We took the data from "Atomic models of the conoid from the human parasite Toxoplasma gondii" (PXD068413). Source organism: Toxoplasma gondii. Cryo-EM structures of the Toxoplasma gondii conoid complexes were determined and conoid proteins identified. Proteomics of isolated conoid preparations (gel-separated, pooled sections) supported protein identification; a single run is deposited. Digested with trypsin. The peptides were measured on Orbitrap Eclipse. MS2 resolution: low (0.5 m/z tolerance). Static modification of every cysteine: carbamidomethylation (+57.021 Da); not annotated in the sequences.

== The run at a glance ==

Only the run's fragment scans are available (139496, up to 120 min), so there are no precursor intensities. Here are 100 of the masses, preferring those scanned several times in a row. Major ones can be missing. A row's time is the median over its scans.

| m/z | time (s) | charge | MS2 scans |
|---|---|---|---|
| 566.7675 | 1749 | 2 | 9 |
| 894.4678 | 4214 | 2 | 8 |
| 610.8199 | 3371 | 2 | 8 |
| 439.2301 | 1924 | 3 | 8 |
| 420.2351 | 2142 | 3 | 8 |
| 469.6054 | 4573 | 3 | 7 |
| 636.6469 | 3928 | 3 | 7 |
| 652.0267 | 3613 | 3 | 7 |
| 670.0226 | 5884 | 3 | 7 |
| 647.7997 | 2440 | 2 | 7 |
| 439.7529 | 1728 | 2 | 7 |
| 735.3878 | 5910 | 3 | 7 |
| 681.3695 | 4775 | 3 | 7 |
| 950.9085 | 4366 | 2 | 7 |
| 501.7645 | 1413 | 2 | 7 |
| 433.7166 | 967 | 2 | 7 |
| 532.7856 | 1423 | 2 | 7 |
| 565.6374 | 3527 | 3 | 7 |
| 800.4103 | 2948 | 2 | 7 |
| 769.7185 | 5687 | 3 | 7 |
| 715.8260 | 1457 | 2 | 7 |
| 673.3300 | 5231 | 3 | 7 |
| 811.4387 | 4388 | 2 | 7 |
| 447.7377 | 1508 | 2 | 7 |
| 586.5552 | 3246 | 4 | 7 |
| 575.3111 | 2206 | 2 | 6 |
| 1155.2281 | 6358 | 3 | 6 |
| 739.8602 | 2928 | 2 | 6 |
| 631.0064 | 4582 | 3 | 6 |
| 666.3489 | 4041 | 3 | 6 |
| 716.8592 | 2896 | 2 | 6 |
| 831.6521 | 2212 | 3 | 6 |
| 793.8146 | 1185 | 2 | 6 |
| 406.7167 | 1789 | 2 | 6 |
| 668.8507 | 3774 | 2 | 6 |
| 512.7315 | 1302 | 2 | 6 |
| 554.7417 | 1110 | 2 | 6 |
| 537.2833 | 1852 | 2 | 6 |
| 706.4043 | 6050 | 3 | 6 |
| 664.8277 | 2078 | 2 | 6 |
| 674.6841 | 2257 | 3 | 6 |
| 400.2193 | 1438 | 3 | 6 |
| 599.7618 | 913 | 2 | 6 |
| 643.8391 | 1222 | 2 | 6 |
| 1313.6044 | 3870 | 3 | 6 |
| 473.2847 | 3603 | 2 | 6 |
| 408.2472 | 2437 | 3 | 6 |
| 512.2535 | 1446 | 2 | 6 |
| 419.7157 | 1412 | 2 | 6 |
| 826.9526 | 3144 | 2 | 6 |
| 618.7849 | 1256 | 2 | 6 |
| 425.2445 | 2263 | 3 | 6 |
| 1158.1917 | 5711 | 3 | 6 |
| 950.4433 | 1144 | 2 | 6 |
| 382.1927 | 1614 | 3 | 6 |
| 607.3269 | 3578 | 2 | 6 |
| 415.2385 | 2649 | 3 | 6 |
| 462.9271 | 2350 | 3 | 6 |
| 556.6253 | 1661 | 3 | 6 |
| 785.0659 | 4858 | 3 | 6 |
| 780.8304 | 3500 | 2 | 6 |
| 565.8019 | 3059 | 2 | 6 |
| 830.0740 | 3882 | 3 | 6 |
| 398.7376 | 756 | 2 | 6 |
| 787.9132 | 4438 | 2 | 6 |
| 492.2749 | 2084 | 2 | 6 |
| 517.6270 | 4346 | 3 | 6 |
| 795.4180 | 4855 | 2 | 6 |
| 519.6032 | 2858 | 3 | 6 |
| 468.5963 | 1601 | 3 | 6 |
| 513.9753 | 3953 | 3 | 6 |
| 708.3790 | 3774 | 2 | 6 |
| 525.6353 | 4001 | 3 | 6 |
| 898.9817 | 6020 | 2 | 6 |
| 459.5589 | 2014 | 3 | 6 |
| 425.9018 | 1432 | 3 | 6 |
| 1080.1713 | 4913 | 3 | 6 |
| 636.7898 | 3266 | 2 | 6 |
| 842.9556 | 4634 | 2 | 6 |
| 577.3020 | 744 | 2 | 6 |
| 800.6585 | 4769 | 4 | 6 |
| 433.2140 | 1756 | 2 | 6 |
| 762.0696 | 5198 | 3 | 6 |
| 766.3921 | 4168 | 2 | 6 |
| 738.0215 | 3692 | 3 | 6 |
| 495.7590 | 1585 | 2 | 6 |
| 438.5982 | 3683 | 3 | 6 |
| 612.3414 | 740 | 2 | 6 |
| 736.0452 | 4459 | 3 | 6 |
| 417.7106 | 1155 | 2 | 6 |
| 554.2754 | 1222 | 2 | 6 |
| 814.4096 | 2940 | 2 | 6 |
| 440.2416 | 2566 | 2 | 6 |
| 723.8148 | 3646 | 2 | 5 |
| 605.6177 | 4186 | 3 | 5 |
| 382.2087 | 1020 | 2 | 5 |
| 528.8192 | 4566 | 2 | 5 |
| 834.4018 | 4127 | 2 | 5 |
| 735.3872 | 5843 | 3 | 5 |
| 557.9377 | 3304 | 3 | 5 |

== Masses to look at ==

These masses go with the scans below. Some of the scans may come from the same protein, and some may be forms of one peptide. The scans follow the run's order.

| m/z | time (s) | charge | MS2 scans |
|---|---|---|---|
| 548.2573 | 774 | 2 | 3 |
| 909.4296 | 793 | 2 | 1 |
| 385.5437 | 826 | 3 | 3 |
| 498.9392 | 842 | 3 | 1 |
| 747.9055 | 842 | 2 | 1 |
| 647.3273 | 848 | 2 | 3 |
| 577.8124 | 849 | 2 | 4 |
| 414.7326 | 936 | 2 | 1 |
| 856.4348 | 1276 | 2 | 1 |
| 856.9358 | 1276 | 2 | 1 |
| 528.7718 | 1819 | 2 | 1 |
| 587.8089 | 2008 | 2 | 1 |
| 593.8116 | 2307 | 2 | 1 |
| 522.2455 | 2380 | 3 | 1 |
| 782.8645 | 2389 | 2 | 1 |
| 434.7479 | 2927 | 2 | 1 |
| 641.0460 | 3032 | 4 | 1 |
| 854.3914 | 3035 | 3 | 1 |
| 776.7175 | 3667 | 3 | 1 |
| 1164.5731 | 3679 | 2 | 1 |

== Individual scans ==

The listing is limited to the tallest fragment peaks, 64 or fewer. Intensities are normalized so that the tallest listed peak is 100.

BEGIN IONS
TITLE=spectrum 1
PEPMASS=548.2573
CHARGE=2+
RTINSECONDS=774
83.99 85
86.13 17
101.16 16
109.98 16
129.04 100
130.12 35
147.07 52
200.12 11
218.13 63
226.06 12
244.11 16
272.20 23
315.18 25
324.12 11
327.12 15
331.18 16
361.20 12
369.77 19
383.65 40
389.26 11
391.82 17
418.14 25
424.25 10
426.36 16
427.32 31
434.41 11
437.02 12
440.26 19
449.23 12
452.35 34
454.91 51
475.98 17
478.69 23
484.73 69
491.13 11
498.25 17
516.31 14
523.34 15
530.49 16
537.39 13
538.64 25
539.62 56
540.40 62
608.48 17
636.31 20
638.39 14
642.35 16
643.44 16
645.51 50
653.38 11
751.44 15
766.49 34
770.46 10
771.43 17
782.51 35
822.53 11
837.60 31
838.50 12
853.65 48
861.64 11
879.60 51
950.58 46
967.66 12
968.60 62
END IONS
Peptide call: EEAQGEHPAK
Posterior probability: 99%
Other possibilities: none
Source protein: Poly(ADP-ribose) polymerase and DNA-Ligase Zn-finger region domain-containing protein (TGME49_293510, A0A125YUF2)
Assigned peaks: 109.98 [imm. H], 129.04 [y1-H2O], 147.07 [y1], 200.12 [y2-H2O], 218.13 [y2], 315.18 [y3], 383.65 [y7 2+], 440.26 [b4-H2O], 452.35 [y4], 498.25 [b5-NH3], 539.62 [parent-H2O 2+], 638.39 [y6], 766.49 [y7], 837.60 [y8], 838.50 [y8 isotope]

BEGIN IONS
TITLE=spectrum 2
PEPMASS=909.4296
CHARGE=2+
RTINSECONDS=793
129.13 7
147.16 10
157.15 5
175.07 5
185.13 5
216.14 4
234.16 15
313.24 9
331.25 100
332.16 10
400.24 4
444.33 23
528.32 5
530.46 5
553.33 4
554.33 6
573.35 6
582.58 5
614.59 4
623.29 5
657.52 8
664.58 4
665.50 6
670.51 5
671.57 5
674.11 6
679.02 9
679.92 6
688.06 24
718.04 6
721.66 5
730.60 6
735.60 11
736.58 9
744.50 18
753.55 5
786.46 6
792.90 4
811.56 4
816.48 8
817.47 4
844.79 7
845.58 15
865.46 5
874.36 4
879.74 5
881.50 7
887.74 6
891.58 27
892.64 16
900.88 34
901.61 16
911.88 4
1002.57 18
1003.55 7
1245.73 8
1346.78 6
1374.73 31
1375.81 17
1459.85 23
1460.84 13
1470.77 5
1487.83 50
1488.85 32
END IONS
Peptide call: RNEKEETDNEELPSK
Posterior probability: 99%
Other possibilities: none
Source protein: Poly(ADP-ribose) polymerase and DNA-Ligase Zn-finger region domain-containing protein (TGME49_293510, A0A125YUF2)
Assigned peaks: 147.16 [y1], 216.14 [y2-H2O], 234.16 [y2], 313.24 [y3-H2O], 331.25 [y3], 400.24 [b3], 444.33 [y4], 528.32 [b4], 573.35 [y5], 623.29 [b10 2+], 657.52 [b5], 679.02 [b11-H2O 2+], 688.06 [b11 2+], 735.60 [b12-H2O 2+], 744.50 [b12 2+], 786.46 [b6], 792.90 [b13 2+], 816.48 [y7], 817.47 [y7 isotope], 900.88 [parent-H2O 2+], 1002.57 [b8], 1003.55 [b8 isotope], 1245.73 [b10], 1374.73 [b11], 1375.81 [b11 isotope], 1470.77 [b12-NH3], 1487.83 [b12], 1488.85 [b12 isotope]

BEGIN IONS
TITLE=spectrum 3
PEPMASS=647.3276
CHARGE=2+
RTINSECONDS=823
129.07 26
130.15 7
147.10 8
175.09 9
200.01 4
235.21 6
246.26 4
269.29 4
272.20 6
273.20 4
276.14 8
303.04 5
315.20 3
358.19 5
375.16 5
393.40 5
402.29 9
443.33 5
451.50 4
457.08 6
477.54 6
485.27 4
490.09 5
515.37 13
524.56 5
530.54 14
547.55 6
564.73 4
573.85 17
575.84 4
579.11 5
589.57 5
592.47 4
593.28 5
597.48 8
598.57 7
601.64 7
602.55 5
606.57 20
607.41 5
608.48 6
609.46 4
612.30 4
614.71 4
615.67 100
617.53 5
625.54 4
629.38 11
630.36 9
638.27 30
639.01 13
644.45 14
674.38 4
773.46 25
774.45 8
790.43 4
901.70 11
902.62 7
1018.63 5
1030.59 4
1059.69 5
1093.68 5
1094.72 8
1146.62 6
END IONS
Peptide call: M[Oxidation]SGTKEELVQR
Posterior probability: 99%
Other possibilities: none
Source protein: Poly(ADP-ribose) polymerase and DNA-Ligase Zn-finger region domain-containing protein (TGME49_293510, A0A125YUF2)
Assigned peaks: 175.09 [y1], 235.21 [b2], 375.16 [b4-H2O], 402.29 [y3], 451.50 [y7 2+], 515.37 [y4], 530.54 [y9 2+], 573.85 [y10 2+], 638.27 [parent-H2O 2+], 644.45 [y5], 773.46 [y6], 774.45 [y6 isotope], 901.70 [y7], 902.62 [y7 isotope], 1059.69 [y9], 1146.62 [y10]

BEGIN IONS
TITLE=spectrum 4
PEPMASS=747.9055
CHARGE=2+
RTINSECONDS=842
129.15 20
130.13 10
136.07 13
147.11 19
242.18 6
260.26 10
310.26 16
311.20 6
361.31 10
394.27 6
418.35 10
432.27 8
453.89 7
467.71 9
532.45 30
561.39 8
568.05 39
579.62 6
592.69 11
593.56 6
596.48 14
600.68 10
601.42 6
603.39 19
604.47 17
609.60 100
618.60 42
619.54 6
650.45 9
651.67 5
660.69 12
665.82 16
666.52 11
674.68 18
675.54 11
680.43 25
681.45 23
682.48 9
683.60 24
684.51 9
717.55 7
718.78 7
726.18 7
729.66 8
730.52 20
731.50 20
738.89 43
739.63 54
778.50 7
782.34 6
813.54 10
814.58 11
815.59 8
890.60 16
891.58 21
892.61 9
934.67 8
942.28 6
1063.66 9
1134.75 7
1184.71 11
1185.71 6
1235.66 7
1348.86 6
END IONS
Peptide call: RPTGTHQGVEATLK
Posterior probability: 98%
Other possibilities: none
Source protein: Poly(ADP-ribose) polymerase and DNA-Ligase Zn-finger region domain-containing protein (TGME49_293510, A0A125YUF2)
Assigned peaks: 129.15 [a1 or y1-H2O], 147.11 [y1], 242.18 [y2-H2O], 260.26 [y2], 361.31 [y3], 394.27 [b4-H2O], 418.35 [b8 2+], 432.27 [y4], 467.71 [b9 2+], 532.45 [b10 2+], 561.39 [y5], 568.05 [b11 2+], 609.60 [b12-H2O 2+], 618.60 [b12 2+], 650.45 [b6], 717.55 [y7], 738.89 [parent-H2O 2+], 778.50 [b7], 934.67 [b9], 1063.66 [b10], 1134.75 [b11], 1235.66 [b12], 1348.86 [b13]

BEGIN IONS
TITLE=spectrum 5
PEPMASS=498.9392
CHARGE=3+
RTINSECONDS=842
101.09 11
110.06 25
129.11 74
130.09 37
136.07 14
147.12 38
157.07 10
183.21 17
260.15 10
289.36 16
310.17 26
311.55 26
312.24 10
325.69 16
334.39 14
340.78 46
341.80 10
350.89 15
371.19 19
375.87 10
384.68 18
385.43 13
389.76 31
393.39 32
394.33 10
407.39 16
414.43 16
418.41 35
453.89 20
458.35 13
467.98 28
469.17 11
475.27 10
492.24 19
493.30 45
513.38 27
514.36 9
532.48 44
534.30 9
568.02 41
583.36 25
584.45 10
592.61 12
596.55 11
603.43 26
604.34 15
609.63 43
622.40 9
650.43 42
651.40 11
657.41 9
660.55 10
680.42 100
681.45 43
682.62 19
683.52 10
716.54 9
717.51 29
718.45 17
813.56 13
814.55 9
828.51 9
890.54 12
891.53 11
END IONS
The same neutral mass as scan 4, in a different charge state and at about the same time. Recurring here: scan 4's b6, b8 2+, b9 2+, b10 2+, b11 2+, y1, y2 and y7.
Peptide call: RPTGTHQGVEATLK
Posterior probability: 99%
Other possibilities: none
Source protein: Poly(ADP-ribose) polymerase and DNA-Ligase Zn-finger region domain-containing protein (TGME49_293510, A0A125YUF2)
Assigned peaks: 110.06 [imm. H], 129.11 [a1 or y1-H2O], 147.12 [y1], 260.15 [y2], 389.76 [b7 2+], 418.41 [b8 2+], 467.98 [b9 2+], 492.24 [y9 2+], 493.30 [parent-H2O 3+], 513.38 [b5], 514.36 [b5 isotope], 532.48 [b10 2+], 568.02 [b11 2+], 650.43 [b6], 651.40 [b6 isotope], 660.55 [y6], 717.51 [y7], 718.45 [y7 isotope]

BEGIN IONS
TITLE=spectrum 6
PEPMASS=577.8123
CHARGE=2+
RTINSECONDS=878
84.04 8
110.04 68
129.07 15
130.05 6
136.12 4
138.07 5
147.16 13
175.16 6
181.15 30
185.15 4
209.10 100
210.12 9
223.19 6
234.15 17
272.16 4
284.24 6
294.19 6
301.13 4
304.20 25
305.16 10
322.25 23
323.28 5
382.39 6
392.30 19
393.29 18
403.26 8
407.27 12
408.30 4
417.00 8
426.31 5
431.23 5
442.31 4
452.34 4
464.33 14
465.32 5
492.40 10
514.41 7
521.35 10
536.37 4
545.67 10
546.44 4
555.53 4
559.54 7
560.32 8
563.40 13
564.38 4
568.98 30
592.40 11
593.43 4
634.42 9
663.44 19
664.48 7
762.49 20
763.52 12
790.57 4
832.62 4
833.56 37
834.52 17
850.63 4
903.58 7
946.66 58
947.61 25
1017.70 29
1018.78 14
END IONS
Peptide call: HAIAVAAESASK
Posterior probability: 99%
Other possibilities: none
Source protein: Poly(ADP-ribose) polymerase and DNA-Ligase Zn-finger region domain-containing protein (TGME49_293510, A0A125YUF2)
Assigned peaks: 147.16 [y1], 181.15 [a2], 209.10 [b2], 234.15 [y2], 294.19 [a3], 304.20 [b3-H2O], 322.25 [b3], 392.30 [y4], 393.29 [b4], 464.33 [a5], 492.40 [b5], 521.35 [y5], 563.40 [b6], 564.38 [b6 isotope], 568.98 [parent-H2O 2+], 592.40 [y6], 593.43 [y6 isotope], 634.42 [b7], 663.44 [y7], 664.48 [y7 isotope], 762.49 [y8], 763.52 [b8], 832.62 [b9-H2O], 833.56 [y9], 834.52 [y9 isotope], 850.63 [b9], 903.58 [b10-H2O], 946.66 [y10], 947.61 [y10 isotope], 1017.70 [y11], 1018.78 [y11 isotope]

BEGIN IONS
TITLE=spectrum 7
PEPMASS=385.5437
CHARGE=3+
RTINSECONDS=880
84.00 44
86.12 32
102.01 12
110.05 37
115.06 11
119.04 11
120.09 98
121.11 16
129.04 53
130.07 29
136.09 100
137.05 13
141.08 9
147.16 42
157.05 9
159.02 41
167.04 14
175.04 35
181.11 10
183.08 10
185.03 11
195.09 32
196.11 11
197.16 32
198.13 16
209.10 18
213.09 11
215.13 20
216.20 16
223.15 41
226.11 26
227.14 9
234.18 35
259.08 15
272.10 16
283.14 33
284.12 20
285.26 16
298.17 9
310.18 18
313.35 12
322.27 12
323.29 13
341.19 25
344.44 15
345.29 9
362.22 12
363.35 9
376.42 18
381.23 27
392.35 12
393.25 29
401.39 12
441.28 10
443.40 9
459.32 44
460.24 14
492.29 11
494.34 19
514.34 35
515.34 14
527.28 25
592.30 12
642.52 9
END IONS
The same neutral mass as scan 6, in a different charge state and at about the same time. Shared peaks include that scan's b2, b3, b4, b5, y1, y2, y4 and y6.
Peptide call: HAIAVAAESASK
Posterior probability: 99%
Other possibilities: none
Source protein: Poly(ADP-ribose) polymerase and DNA-Ligase Zn-finger region domain-containing protein (TGME49_293510, A0A125YUF2)
Assigned peaks: 86.12 [imm. L/I], 110.05 [imm. H], 129.04 [y1-H2O], 147.16 [y1], 181.11 [a2], 209.10 [b2], 234.18 [y2], 322.27 [b3], 392.35 [y4], 393.25 [b4], 492.29 [b5], 592.30 [y6]

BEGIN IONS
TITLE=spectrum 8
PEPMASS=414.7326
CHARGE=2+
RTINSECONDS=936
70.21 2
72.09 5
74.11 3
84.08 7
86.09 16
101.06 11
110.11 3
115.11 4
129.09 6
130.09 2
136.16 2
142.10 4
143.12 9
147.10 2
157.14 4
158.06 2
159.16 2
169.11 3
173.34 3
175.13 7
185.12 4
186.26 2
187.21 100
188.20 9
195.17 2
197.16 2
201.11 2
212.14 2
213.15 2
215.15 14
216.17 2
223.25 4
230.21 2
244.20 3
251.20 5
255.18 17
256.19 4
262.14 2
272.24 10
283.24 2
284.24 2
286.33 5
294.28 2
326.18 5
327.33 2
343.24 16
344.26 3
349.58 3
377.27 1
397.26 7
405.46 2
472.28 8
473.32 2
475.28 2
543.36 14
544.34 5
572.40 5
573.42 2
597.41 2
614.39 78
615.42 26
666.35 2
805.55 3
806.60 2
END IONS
Peptide call: TIAAEAPR
Posterior probability: 99%
Other possibilities: none
Source protein: Poly(ADP-ribose) polymerase and DNA-Ligase Zn-finger region domain-containing protein (TGME49_293510, A0A125YUF2)
Assigned peaks: 70.21 [imm. P], 74.11 [a1], 86.09 [imm. L/I], 157.14 [y1-H2O], 175.13 [y1], 187.21 [a2], 197.16 [b2-H2O], 215.15 [b2], 255.18 [y2-NH3], 272.24 [y2], 286.33 [b3], 326.18 [y3-NH3], 343.24 [y3], 472.28 [y4], 473.32 [y4 isotope], 543.36 [y5], 544.34 [y5 isotope], 614.39 [y6], 615.42 [y6 isotope]

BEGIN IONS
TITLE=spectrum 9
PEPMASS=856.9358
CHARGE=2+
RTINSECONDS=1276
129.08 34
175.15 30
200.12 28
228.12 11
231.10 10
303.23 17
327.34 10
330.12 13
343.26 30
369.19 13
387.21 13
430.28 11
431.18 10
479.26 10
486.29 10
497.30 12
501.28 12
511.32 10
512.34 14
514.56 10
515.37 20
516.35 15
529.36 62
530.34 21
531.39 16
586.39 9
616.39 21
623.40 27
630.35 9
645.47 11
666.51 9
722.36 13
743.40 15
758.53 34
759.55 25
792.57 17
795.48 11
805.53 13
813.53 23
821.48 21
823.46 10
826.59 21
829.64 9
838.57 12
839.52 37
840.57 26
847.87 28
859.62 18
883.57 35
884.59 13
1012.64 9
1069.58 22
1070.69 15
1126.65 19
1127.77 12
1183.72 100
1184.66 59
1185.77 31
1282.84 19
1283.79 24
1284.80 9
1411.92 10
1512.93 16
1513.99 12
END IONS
Peptide call: AKTEVGGGEGPLSPEQR via the M+1 peak
Posterior probability: 99%
Other possibilities: none
Source protein: Poly(ADP-ribose) polymerase and DNA-Ligase Zn-finger region domain-containing protein (TGME49_293510, A0A125YUF2)
Assigned peaks: 175.15 [y1], 200.12 [b2], 303.23 [y2], 430.28 [b4], 511.32 [y4-H2O or b5-H2O], 512.34 [b5-NH3 or y4-NH3], 529.36 [y4 or b5], 586.39 [b6], 616.39 [y5], 826.59 [y7], 829.64 [b9], 883.57 [y8], 884.59 [y8 isotope], 1012.64 [y9], 1069.58 [y10], 1070.69 [y10 isotope], 1126.65 [y11], 1127.77 [y11 isotope], 1183.72 [y12 or b13], 1282.84 [y13], 1411.92 [y14], 1512.93 [y15], 1513.99 [y15 isotope]

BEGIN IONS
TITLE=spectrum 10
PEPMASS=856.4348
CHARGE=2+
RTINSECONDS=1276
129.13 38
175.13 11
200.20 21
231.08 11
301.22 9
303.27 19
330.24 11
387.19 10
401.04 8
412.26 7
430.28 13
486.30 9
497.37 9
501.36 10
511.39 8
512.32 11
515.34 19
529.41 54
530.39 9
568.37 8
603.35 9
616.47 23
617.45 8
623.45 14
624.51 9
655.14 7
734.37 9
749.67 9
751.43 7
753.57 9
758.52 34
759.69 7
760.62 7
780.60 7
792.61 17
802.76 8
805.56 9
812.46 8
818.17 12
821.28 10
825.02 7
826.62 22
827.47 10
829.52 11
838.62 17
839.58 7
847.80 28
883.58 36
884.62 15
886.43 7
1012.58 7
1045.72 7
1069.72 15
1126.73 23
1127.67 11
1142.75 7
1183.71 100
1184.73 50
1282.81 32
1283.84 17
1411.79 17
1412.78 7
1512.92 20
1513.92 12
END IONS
Peptide call: AKTEVGGGEGPLSPEQR
Posterior probability: 99%
Other possibilities: none
Source protein: Poly(ADP-ribose) polymerase and DNA-Ligase Zn-finger region domain-containing protein (TGME49_293510, A0A125YUF2)
Assigned peaks: 175.13 [y1], 200.20 [b2], 301.22 [b3], 303.27 [y2], 412.26 [b4-H2O], 430.28 [b4], 501.36 [a5], 511.39 [b5-H2O or y4-H2O], 512.32 [b5-NH3 or y4-NH3], 529.41 [y4 or b5], 568.37 [b6-H2O], 616.47 [y5], 617.45 [y5 isotope], 812.46 [b9-NH3], 821.28 [y16 2+], 826.62 [y7], 827.47 [y7 isotope], 829.52 [b9], 847.80 [parent-H2O 2+], 883.58 [y8], 884.62 [y8 isotope], 886.43 [b10], 1012.58 [y9], 1069.72 [y10], 1126.73 [y11], 1127.67 [y11 isotope], 1183.71 [y12], 1184.73 [y12 isotope], 1282.81 [y13], 1283.84 [y13 isotope], 1411.79 [y14], 1412.78 [y14 isotope], 1512.92 [y15], 1513.92 [y15 isotope]

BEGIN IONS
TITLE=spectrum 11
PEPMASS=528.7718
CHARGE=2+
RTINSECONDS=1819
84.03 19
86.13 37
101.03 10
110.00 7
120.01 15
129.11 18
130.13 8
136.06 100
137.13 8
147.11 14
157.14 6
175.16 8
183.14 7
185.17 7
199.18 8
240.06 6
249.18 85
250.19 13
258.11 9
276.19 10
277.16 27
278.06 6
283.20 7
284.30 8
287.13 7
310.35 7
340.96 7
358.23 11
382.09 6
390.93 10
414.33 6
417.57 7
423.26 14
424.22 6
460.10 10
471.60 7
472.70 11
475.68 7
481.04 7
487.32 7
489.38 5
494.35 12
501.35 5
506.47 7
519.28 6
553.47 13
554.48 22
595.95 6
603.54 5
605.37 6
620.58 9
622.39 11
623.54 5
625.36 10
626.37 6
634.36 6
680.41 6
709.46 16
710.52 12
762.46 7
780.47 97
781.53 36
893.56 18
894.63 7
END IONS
Peptide call: YLASQAFEK
Posterior probability: 99%
Other possibilities: none
Source protein: Poly(ADP-ribose) polymerase and DNA-Ligase Zn-finger region domain-containing protein (TGME49_293510, A0A125YUF2)
Assigned peaks: 86.13 [imm. L/I], 120.01 [imm. F], 129.11 [y1-H2O], 147.11 [y1], 249.18 [a2], 276.19 [y2], 277.16 [b2], 390.93 [y7 2+], 423.26 [y3], 494.35 [y4], 605.37 [y5-NH3], 622.39 [y5], 623.54 [y5 isotope], 634.36 [b6], 709.46 [y6], 762.46 [y7-H2O], 780.47 [y7], 893.56 [y8], 894.63 [y8 isotope]

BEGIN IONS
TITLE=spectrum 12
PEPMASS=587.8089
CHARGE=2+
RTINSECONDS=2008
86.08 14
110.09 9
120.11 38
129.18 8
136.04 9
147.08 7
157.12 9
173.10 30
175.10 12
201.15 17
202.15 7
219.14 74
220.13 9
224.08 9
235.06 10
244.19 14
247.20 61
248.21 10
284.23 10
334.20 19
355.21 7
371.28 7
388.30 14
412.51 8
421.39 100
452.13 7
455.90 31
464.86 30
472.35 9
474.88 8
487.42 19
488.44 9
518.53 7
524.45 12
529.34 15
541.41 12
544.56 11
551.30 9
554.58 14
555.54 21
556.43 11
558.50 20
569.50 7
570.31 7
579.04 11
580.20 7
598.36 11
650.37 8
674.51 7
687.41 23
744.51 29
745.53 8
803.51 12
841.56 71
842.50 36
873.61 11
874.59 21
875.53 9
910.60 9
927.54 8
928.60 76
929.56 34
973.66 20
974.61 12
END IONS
Peptide call: VFSPGEAVGSPK
Posterior probability: 99%
Other possibilities: none
Source protein: Poly(ADP-ribose) polymerase and DNA-Ligase Zn-finger region domain-containing protein (TGME49_293510, A0A125YUF2)
Assigned peaks: 120.11 [imm. F], 129.18 [y1-H2O], 147.08 [y1], 219.14 [a2], 244.19 [y2], 247.20 [b2], 334.20 [b3], 371.28 [y4-NH3], 388.30 [y4], 412.51 [y9-H2O 2+], 421.39 [y9 2+], 464.86 [y10 2+], 487.42 [y5], 541.41 [y6-NH3], 558.50 [y6], 579.04 [parent-H2O 2+], 687.41 [y7], 744.51 [y8], 745.53 [y8 isotope], 841.56 [y9], 842.50 [y9 isotope], 910.60 [y10-H2O], 928.60 [y10], 929.56 [y10 isotope]

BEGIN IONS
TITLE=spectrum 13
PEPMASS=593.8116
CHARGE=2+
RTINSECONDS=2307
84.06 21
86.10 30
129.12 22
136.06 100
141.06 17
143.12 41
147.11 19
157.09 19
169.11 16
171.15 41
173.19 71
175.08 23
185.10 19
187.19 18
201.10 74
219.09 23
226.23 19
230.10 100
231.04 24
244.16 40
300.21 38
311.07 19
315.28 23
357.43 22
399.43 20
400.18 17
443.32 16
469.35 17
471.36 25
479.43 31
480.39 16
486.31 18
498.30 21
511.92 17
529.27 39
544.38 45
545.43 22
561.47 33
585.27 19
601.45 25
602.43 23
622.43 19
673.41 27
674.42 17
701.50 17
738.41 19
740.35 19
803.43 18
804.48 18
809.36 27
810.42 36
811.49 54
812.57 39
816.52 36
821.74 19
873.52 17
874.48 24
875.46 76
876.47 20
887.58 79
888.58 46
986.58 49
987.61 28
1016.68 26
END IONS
Peptide call: VAEGEVMGAVPK
Posterior probability: 99%
Other possibilities: none
Source protein: Poly(ADP-ribose) polymerase and DNA-Ligase Zn-finger region domain-containing protein (TGME49_293510, A0A125YUF2)
Assigned peaks: 129.12 [y1-H2O], 143.12 [a2], 147.11 [y1], 171.15 [b2], 226.23 [y2-H2O], 244.16 [y2], 300.21 [b3], 471.36 [y5], 486.31 [b5], 544.38 [y11 2+], 701.50 [y7], 887.58 [y9], 888.58 [y9 isotope], 1016.68 [y10]

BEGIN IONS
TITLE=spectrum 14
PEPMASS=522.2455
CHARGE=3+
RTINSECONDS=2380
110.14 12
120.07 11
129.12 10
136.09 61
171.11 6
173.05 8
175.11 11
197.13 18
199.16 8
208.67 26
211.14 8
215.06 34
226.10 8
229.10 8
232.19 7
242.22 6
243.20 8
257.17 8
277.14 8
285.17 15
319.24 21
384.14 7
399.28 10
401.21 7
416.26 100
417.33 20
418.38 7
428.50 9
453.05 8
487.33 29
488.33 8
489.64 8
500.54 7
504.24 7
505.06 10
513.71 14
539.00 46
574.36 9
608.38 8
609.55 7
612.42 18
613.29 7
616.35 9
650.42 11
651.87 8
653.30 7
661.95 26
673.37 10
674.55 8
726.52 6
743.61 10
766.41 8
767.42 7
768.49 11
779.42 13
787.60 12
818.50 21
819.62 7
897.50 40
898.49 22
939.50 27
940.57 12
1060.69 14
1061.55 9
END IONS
Peptide call: EIVFHCEYAPSGR
Posterior probability: 99%
Other possibilities: none
Source protein: Poly(ADP-ribose) polymerase and DNA-Ligase Zn-finger region domain-containing protein (TGME49_293510, A0A125YUF2)
Assigned peaks: 110.14 [imm. H], 120.07 [imm. F], 136.09 [imm. Y], 175.11 [y1], 208.67 [y4 2+], 215.06 [a2], 232.19 [y2], 243.20 [b2], 319.24 [y3], 399.28 [y4-NH3], 416.26 [y4], 417.33 [y4 isotope], 487.33 [y5], 488.33 [y5 isotope], 539.00 [y9 2+], 608.38 [b5-H2O], 612.42 [y10 2+], 650.42 [y6], 661.95 [y11 2+], 779.42 [y7], 897.50 [b7-H2O], 898.49 [b7-H2O isotope], 939.50 [y8], 940.57 [y8 isotope]

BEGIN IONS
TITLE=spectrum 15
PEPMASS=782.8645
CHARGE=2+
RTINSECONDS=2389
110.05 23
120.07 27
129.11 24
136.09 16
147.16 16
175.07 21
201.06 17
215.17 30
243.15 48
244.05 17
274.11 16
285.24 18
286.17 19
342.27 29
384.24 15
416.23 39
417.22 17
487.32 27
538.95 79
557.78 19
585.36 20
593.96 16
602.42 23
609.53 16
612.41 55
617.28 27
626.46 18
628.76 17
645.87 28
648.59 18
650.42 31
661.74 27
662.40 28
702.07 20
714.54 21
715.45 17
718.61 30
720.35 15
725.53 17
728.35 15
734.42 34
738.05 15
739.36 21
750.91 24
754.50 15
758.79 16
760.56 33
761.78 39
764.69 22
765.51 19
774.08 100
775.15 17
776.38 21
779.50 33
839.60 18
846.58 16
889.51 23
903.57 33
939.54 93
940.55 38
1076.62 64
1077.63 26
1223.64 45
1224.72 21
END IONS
The same neutral mass as scan 14, in a different charge state and at about the same time. Recurring here: that scan's y1, y4, y5, y6, y7, y8, y9 2+ and y10 2+.
Peptide call: EIVFHCEYAPSGR
Posterior probability: 99%
Other possibilities: none
Source protein: Poly(ADP-ribose) polymerase and DNA-Ligase Zn-finger region domain-containing protein (TGME49_293510, A0A125YUF2)
Assigned peaks: 110.05 [imm. H], 120.07 [imm. F], 136.09 [imm. Y], 175.07 [y1], 215.17 [a2 or y2-NH3], 243.15 [b2], 342.27 [b3], 416.23 [y4], 487.32 [y5], 538.95 [y9 2+], 612.41 [y10 2+], 626.46 [b5], 650.42 [y6], 718.61 [y12 2+], 774.08 [parent-H2O 2+], 779.50 [y7], 939.54 [y8], 940.55 [y8 isotope], 1076.62 [y9], 1077.63 [y9 isotope], 1223.64 [y10], 1224.72 [y10 isotope]

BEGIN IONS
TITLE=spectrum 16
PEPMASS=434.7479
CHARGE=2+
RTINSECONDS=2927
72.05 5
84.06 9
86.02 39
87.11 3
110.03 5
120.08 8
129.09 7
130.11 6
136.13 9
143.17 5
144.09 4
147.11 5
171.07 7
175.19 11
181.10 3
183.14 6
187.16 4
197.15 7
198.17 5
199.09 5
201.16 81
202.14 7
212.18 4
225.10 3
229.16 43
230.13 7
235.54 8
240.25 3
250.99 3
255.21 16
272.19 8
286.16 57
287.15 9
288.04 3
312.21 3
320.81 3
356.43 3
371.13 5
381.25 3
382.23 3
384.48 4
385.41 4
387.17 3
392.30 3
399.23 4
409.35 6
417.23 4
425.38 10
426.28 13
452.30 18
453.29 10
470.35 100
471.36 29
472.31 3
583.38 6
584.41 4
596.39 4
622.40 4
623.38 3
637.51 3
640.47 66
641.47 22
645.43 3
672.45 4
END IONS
Peptide call: DLGLPTPR
Posterior probability: 99%
Other possibilities: none
Source protein: Transmembrane protein (TGME49_224020, S8EU29)
Assigned peaks: 86.02 [imm. L/I], 175.19 [y1], 201.16 [a2], 229.16 [b2], 255.21 [y2-NH3], 272.19 [y2], 286.16 [b3], 381.25 [b4-H2O], 399.23 [b4], 452.30 [y4-H2O], 470.35 [y4], 471.36 [y4 isotope], 583.38 [y5], 622.40 [y6-H2O], 640.47 [y6], 641.47 [y6 isotope]

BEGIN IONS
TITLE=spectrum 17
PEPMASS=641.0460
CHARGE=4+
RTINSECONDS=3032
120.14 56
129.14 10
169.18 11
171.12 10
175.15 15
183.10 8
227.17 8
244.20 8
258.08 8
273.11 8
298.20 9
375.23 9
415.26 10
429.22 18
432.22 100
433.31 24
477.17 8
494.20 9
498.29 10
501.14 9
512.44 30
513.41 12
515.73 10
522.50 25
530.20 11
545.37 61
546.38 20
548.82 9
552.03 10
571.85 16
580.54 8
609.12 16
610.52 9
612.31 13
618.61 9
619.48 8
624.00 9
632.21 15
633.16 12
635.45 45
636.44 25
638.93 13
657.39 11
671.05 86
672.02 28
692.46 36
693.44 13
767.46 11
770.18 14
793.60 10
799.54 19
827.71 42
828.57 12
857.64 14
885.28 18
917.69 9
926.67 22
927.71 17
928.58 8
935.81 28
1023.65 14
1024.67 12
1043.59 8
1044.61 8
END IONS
Peptide call: M[Oxidation]PKPFSHSDPEAPTDDTFLGAER
Posterior probability: 99%
Other possibilities: none
Source protein: Poly(ADP-ribose) polymerase and DNA-Ligase Zn-finger region domain-containing protein (TGME49_293510, A0A125YUF2)
Assigned peaks: 120.14 [imm. F], 175.15 [y1], 227.17 [b2-H2O], 273.11 [y5 2+], 375.23 [y3], 415.26 [y4-NH3], 432.22 [y4], 433.31 [y4 isotope], 512.44 [y9 2+], 522.50 [b9 2+], 545.37 [y5], 546.38 [y5 isotope], 635.45 [b11 2+], 671.05 [b12 2+], 692.46 [y6], 693.44 [y6 isotope], 770.18 [b14 2+], 793.60 [y7], 827.71 [b15 2+], 1023.65 [y9], 1043.59 [b9]

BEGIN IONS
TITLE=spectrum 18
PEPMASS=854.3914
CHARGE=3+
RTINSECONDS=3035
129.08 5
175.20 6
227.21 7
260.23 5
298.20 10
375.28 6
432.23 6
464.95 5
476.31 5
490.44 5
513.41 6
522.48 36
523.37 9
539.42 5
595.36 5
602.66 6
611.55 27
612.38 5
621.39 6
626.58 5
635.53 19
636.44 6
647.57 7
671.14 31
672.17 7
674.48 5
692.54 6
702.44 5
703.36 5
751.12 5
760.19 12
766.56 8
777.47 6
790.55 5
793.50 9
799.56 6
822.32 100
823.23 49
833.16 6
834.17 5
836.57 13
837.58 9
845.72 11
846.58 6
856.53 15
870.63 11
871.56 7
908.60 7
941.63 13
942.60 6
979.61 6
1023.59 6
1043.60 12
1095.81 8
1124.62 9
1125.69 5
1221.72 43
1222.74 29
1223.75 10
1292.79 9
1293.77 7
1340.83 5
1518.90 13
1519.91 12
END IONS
Same neutral mass as scan 17, in a different charge state and at about the same time. Recurring here: scan 17's b11 2+, b12 2+, y1, y3, y4, y6, y7 and y9.
Peptide call: M[Oxidation]PKPFSHSDPEAPTDDTFLGAER
Posterior probability: 99%
Other possibilities: none
Source protein: Poly(ADP-ribose) polymerase and DNA-Ligase Zn-finger region domain-containing protein (TGME49_293510, A0A125YUF2)
Assigned peaks: 175.20 [y1], 227.21 [b2-H2O], 375.28 [y3], 432.23 [y4], 464.95 [b8 2+], 522.48 [b9 2+], 611.55 [y11 2+], 626.58 [b11-H2O 2+], 635.53 [b11 2+], 671.14 [b12 2+], 674.48 [y6-H2O], 692.54 [y6], 702.44 [y13-H2O 2+], 751.12 [y14-H2O 2+], 760.19 [y14 2+], 793.50 [y7], 908.60 [y8], 1023.59 [y9], 1043.60 [b9], 1124.62 [y10], 1125.69 [y10 isotope], 1221.72 [y11], 1222.74 [y11 isotope], 1292.79 [y12], 1293.77 [y12 isotope], 1340.83 [b12], 1518.90 [y14], 1519.91 [y14 isotope]

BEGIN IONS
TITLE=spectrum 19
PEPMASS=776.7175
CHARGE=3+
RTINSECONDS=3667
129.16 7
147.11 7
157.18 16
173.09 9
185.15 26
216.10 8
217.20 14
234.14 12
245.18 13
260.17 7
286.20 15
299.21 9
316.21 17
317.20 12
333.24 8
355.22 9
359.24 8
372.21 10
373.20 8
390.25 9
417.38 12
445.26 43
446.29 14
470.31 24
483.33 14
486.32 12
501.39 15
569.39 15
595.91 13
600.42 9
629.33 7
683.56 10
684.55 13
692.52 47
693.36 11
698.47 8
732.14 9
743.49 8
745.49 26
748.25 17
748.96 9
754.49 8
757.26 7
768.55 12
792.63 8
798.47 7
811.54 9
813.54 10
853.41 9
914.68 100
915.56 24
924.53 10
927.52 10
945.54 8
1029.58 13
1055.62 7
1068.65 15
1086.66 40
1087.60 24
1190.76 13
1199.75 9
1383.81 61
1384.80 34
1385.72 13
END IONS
Peptide call: LATSQPFAEPSLGDTEDVHVSK
Posterior probability: 99%
Other possibilities: none
Source protein: Poly(ADP-ribose) polymerase and DNA-Ligase Zn-finger region domain-containing protein (TGME49_293510, A0A125YUF2)
Assigned peaks: 129.16 [y1-H2O], 147.11 [y1], 157.18 [a2], 185.15 [b2], 216.10 [y2-H2O], 217.20 [y2-NH3], 234.14 [y2], 286.20 [b3], 316.21 [y3-NH3], 333.24 [y3], 355.22 [b4-H2O], 470.31 [y4], 483.33 [b5-H2O], 501.39 [b5], 569.39 [y5], 600.42 [y11 2+], 683.56 [y13-H2O 2+], 684.55 [y6], 692.52 [y13 2+], 745.49 [b7], 757.26 [y14 2+], 792.63 [y15 2+], 798.47 [b8-H2O], 813.54 [y7], 914.68 [y8 or y17 2+], 927.52 [b9-H2O], 945.54 [b9], 1029.58 [y9], 1068.65 [y10-H2O], 1086.66 [y10], 1087.60 [y10 isotope], 1199.75 [y11], 1383.81 [y13], 1384.80 [y13 isotope]

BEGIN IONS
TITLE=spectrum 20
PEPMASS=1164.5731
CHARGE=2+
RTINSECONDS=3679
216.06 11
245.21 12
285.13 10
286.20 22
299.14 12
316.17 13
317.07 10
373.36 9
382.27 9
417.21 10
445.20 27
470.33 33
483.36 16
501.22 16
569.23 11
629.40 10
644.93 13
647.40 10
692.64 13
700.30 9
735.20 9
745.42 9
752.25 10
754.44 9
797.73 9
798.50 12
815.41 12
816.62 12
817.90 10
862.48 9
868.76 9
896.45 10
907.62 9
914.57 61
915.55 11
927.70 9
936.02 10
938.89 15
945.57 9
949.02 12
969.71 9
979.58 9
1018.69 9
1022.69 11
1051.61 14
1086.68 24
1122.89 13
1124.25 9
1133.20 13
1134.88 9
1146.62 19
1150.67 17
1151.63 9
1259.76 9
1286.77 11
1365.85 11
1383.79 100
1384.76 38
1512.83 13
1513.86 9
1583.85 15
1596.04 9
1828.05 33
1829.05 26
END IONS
Same neutral mass as scan 19, in a different charge state and at about the same time. The peaks in common include scan 19's b5, b7, b9, y4, y5, y10, y13 and y13 2+.
Peptide call: LATSQPFAEPSLGDTEDVHVSK
Posterior probability: 99%
Other possibilities: none
Source protein: Poly(ADP-ribose) polymerase and DNA-Ligase Zn-finger region domain-containing protein (TGME49_293510, A0A125YUF2)
Assigned peaks: 286.20 [b3], 373.36 [b4], 470.33 [y4], 483.36 [b5-H2O], 501.22 [b5], 569.23 [y5], 692.64 [y13 2+], 745.42 [b7], 798.50 [b8-H2O], 816.62 [b8], 914.57 [y8], 915.55 [y8 isotope], 927.70 [b9-H2O], 945.57 [b9], 1086.68 [y10], 1286.77 [y12], 1365.85 [y13-H2O], 1383.79 [y13], 1384.76 [y13 isotope], 1512.83 [y14], 1513.86 [y14 isotope], 1583.85 [y15], 1828.05 [y17], 1829.05 [y17 isotope]

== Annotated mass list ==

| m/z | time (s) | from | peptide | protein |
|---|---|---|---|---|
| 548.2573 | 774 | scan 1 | EEAQGEHPAK | Poly(ADP-ribose) polymerase and DNA-Ligase Zn-finger region domain-containing protein (A0A125YUF2) |
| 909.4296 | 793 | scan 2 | RNEKEETDNEELPSK | Poly(ADP-ribose) polymerase and DNA-Ligase Zn-finger region domain-containing protein (A0A125YUF2) |
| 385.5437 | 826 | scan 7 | HAIAVAAESASK | Poly(ADP-ribose) polymerase and DNA-Ligase Zn-finger region domain-containing protein (A0A125YUF2) |
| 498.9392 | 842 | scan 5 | RPTGTHQGVEATLK | Poly(ADP-ribose) polymerase and DNA-Ligase Zn-finger region domain-containing protein (A0A125YUF2) |
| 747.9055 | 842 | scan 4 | RPTGTHQGVEATLK | Poly(ADP-ribose) polymerase and DNA-Ligase Zn-finger region domain-containing protein (A0A125YUF2) |
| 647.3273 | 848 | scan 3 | M[Oxidation]SGTKEELVQR | Poly(ADP-ribose) polymerase and DNA-Ligase Zn-finger region domain-containing protein (A0A125YUF2) |
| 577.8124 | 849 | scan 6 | HAIAVAAESASK | Poly(ADP-ribose) polymerase and DNA-Ligase Zn-finger region domain-containing protein (A0A125YUF2) |
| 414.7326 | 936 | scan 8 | TIAAEAPR | Poly(ADP-ribose) polymerase and DNA-Ligase Zn-finger region domain-containing protein (A0A125YUF2) |
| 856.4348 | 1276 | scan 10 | AKTEVGGGEGPLSPEQR | Poly(ADP-ribose) polymerase and DNA-Ligase Zn-finger region domain-containing protein (A0A125YUF2) |
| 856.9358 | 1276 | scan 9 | AKTEVGGGEGPLSPEQR via the M+1 peak | Poly(ADP-ribose) polymerase and DNA-Ligase Zn-finger region domain-containing protein (A0A125YUF2) |
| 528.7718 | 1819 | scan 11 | YLASQAFEK | Poly(ADP-ribose) polymerase and DNA-Ligase Zn-finger region domain-containing protein (A0A125YUF2) |
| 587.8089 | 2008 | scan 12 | VFSPGEAVGSPK | Poly(ADP-ribose) polymerase and DNA-Ligase Zn-finger region domain-containing protein (A0A125YUF2) |
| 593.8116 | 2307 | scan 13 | VAEGEVMGAVPK | Poly(ADP-ribose) polymerase and DNA-Ligase Zn-finger region domain-containing protein (A0A125YUF2) |
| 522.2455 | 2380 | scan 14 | EIVFHCEYAPSGR | Poly(ADP-ribose) polymerase and DNA-Ligase Zn-finger region domain-containing protein (A0A125YUF2) |
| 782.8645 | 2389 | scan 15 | EIVFHCEYAPSGR | Poly(ADP-ribose) polymerase and DNA-Ligase Zn-finger region domain-containing protein (A0A125YUF2) |
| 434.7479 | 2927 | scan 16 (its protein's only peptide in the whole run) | DLGLPTPR | Transmembrane protein (S8EU29) (rests on one peptide) |
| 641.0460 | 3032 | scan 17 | M[Oxidation]PKPFSHSDPEAPTDDTFLGAER | Poly(ADP-ribose) polymerase and DNA-Ligase Zn-finger region domain-containing protein (A0A125YUF2) |
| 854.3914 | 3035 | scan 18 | M[Oxidation]PKPFSHSDPEAPTDDTFLGAER | Poly(ADP-ribose) polymerase and DNA-Ligase Zn-finger region domain-containing protein (A0A125YUF2) |
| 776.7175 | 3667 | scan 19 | LATSQPFAEPSLGDTEDVHVSK | Poly(ADP-ribose) polymerase and DNA-Ligase Zn-finger region domain-containing protein (A0A125YUF2) |
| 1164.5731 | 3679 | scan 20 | LATSQPFAEPSLGDTEDVHVSK | Poly(ADP-ribose) polymerase and DNA-Ligase Zn-finger region domain-containing protein (A0A125YUF2) |

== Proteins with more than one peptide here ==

- Scans 1, 2, 3, 4, 5, 6, 7, 8, 9, 10, 11, 12, 13, 14, 15, 17, 18, 19 and 20: 13 peptides of Poly(ADP-ribose) polymerase and DNA-Ligase Zn-finger region domain-containing protein (TGME49_293510, A0A125YUF2). These scans cover residues 39-51, 68-89, 92-99, 152-174, 181-189, 199-213, 218-227, 232-245, 259-270, 277-305 and 322-344 of its 392 residues.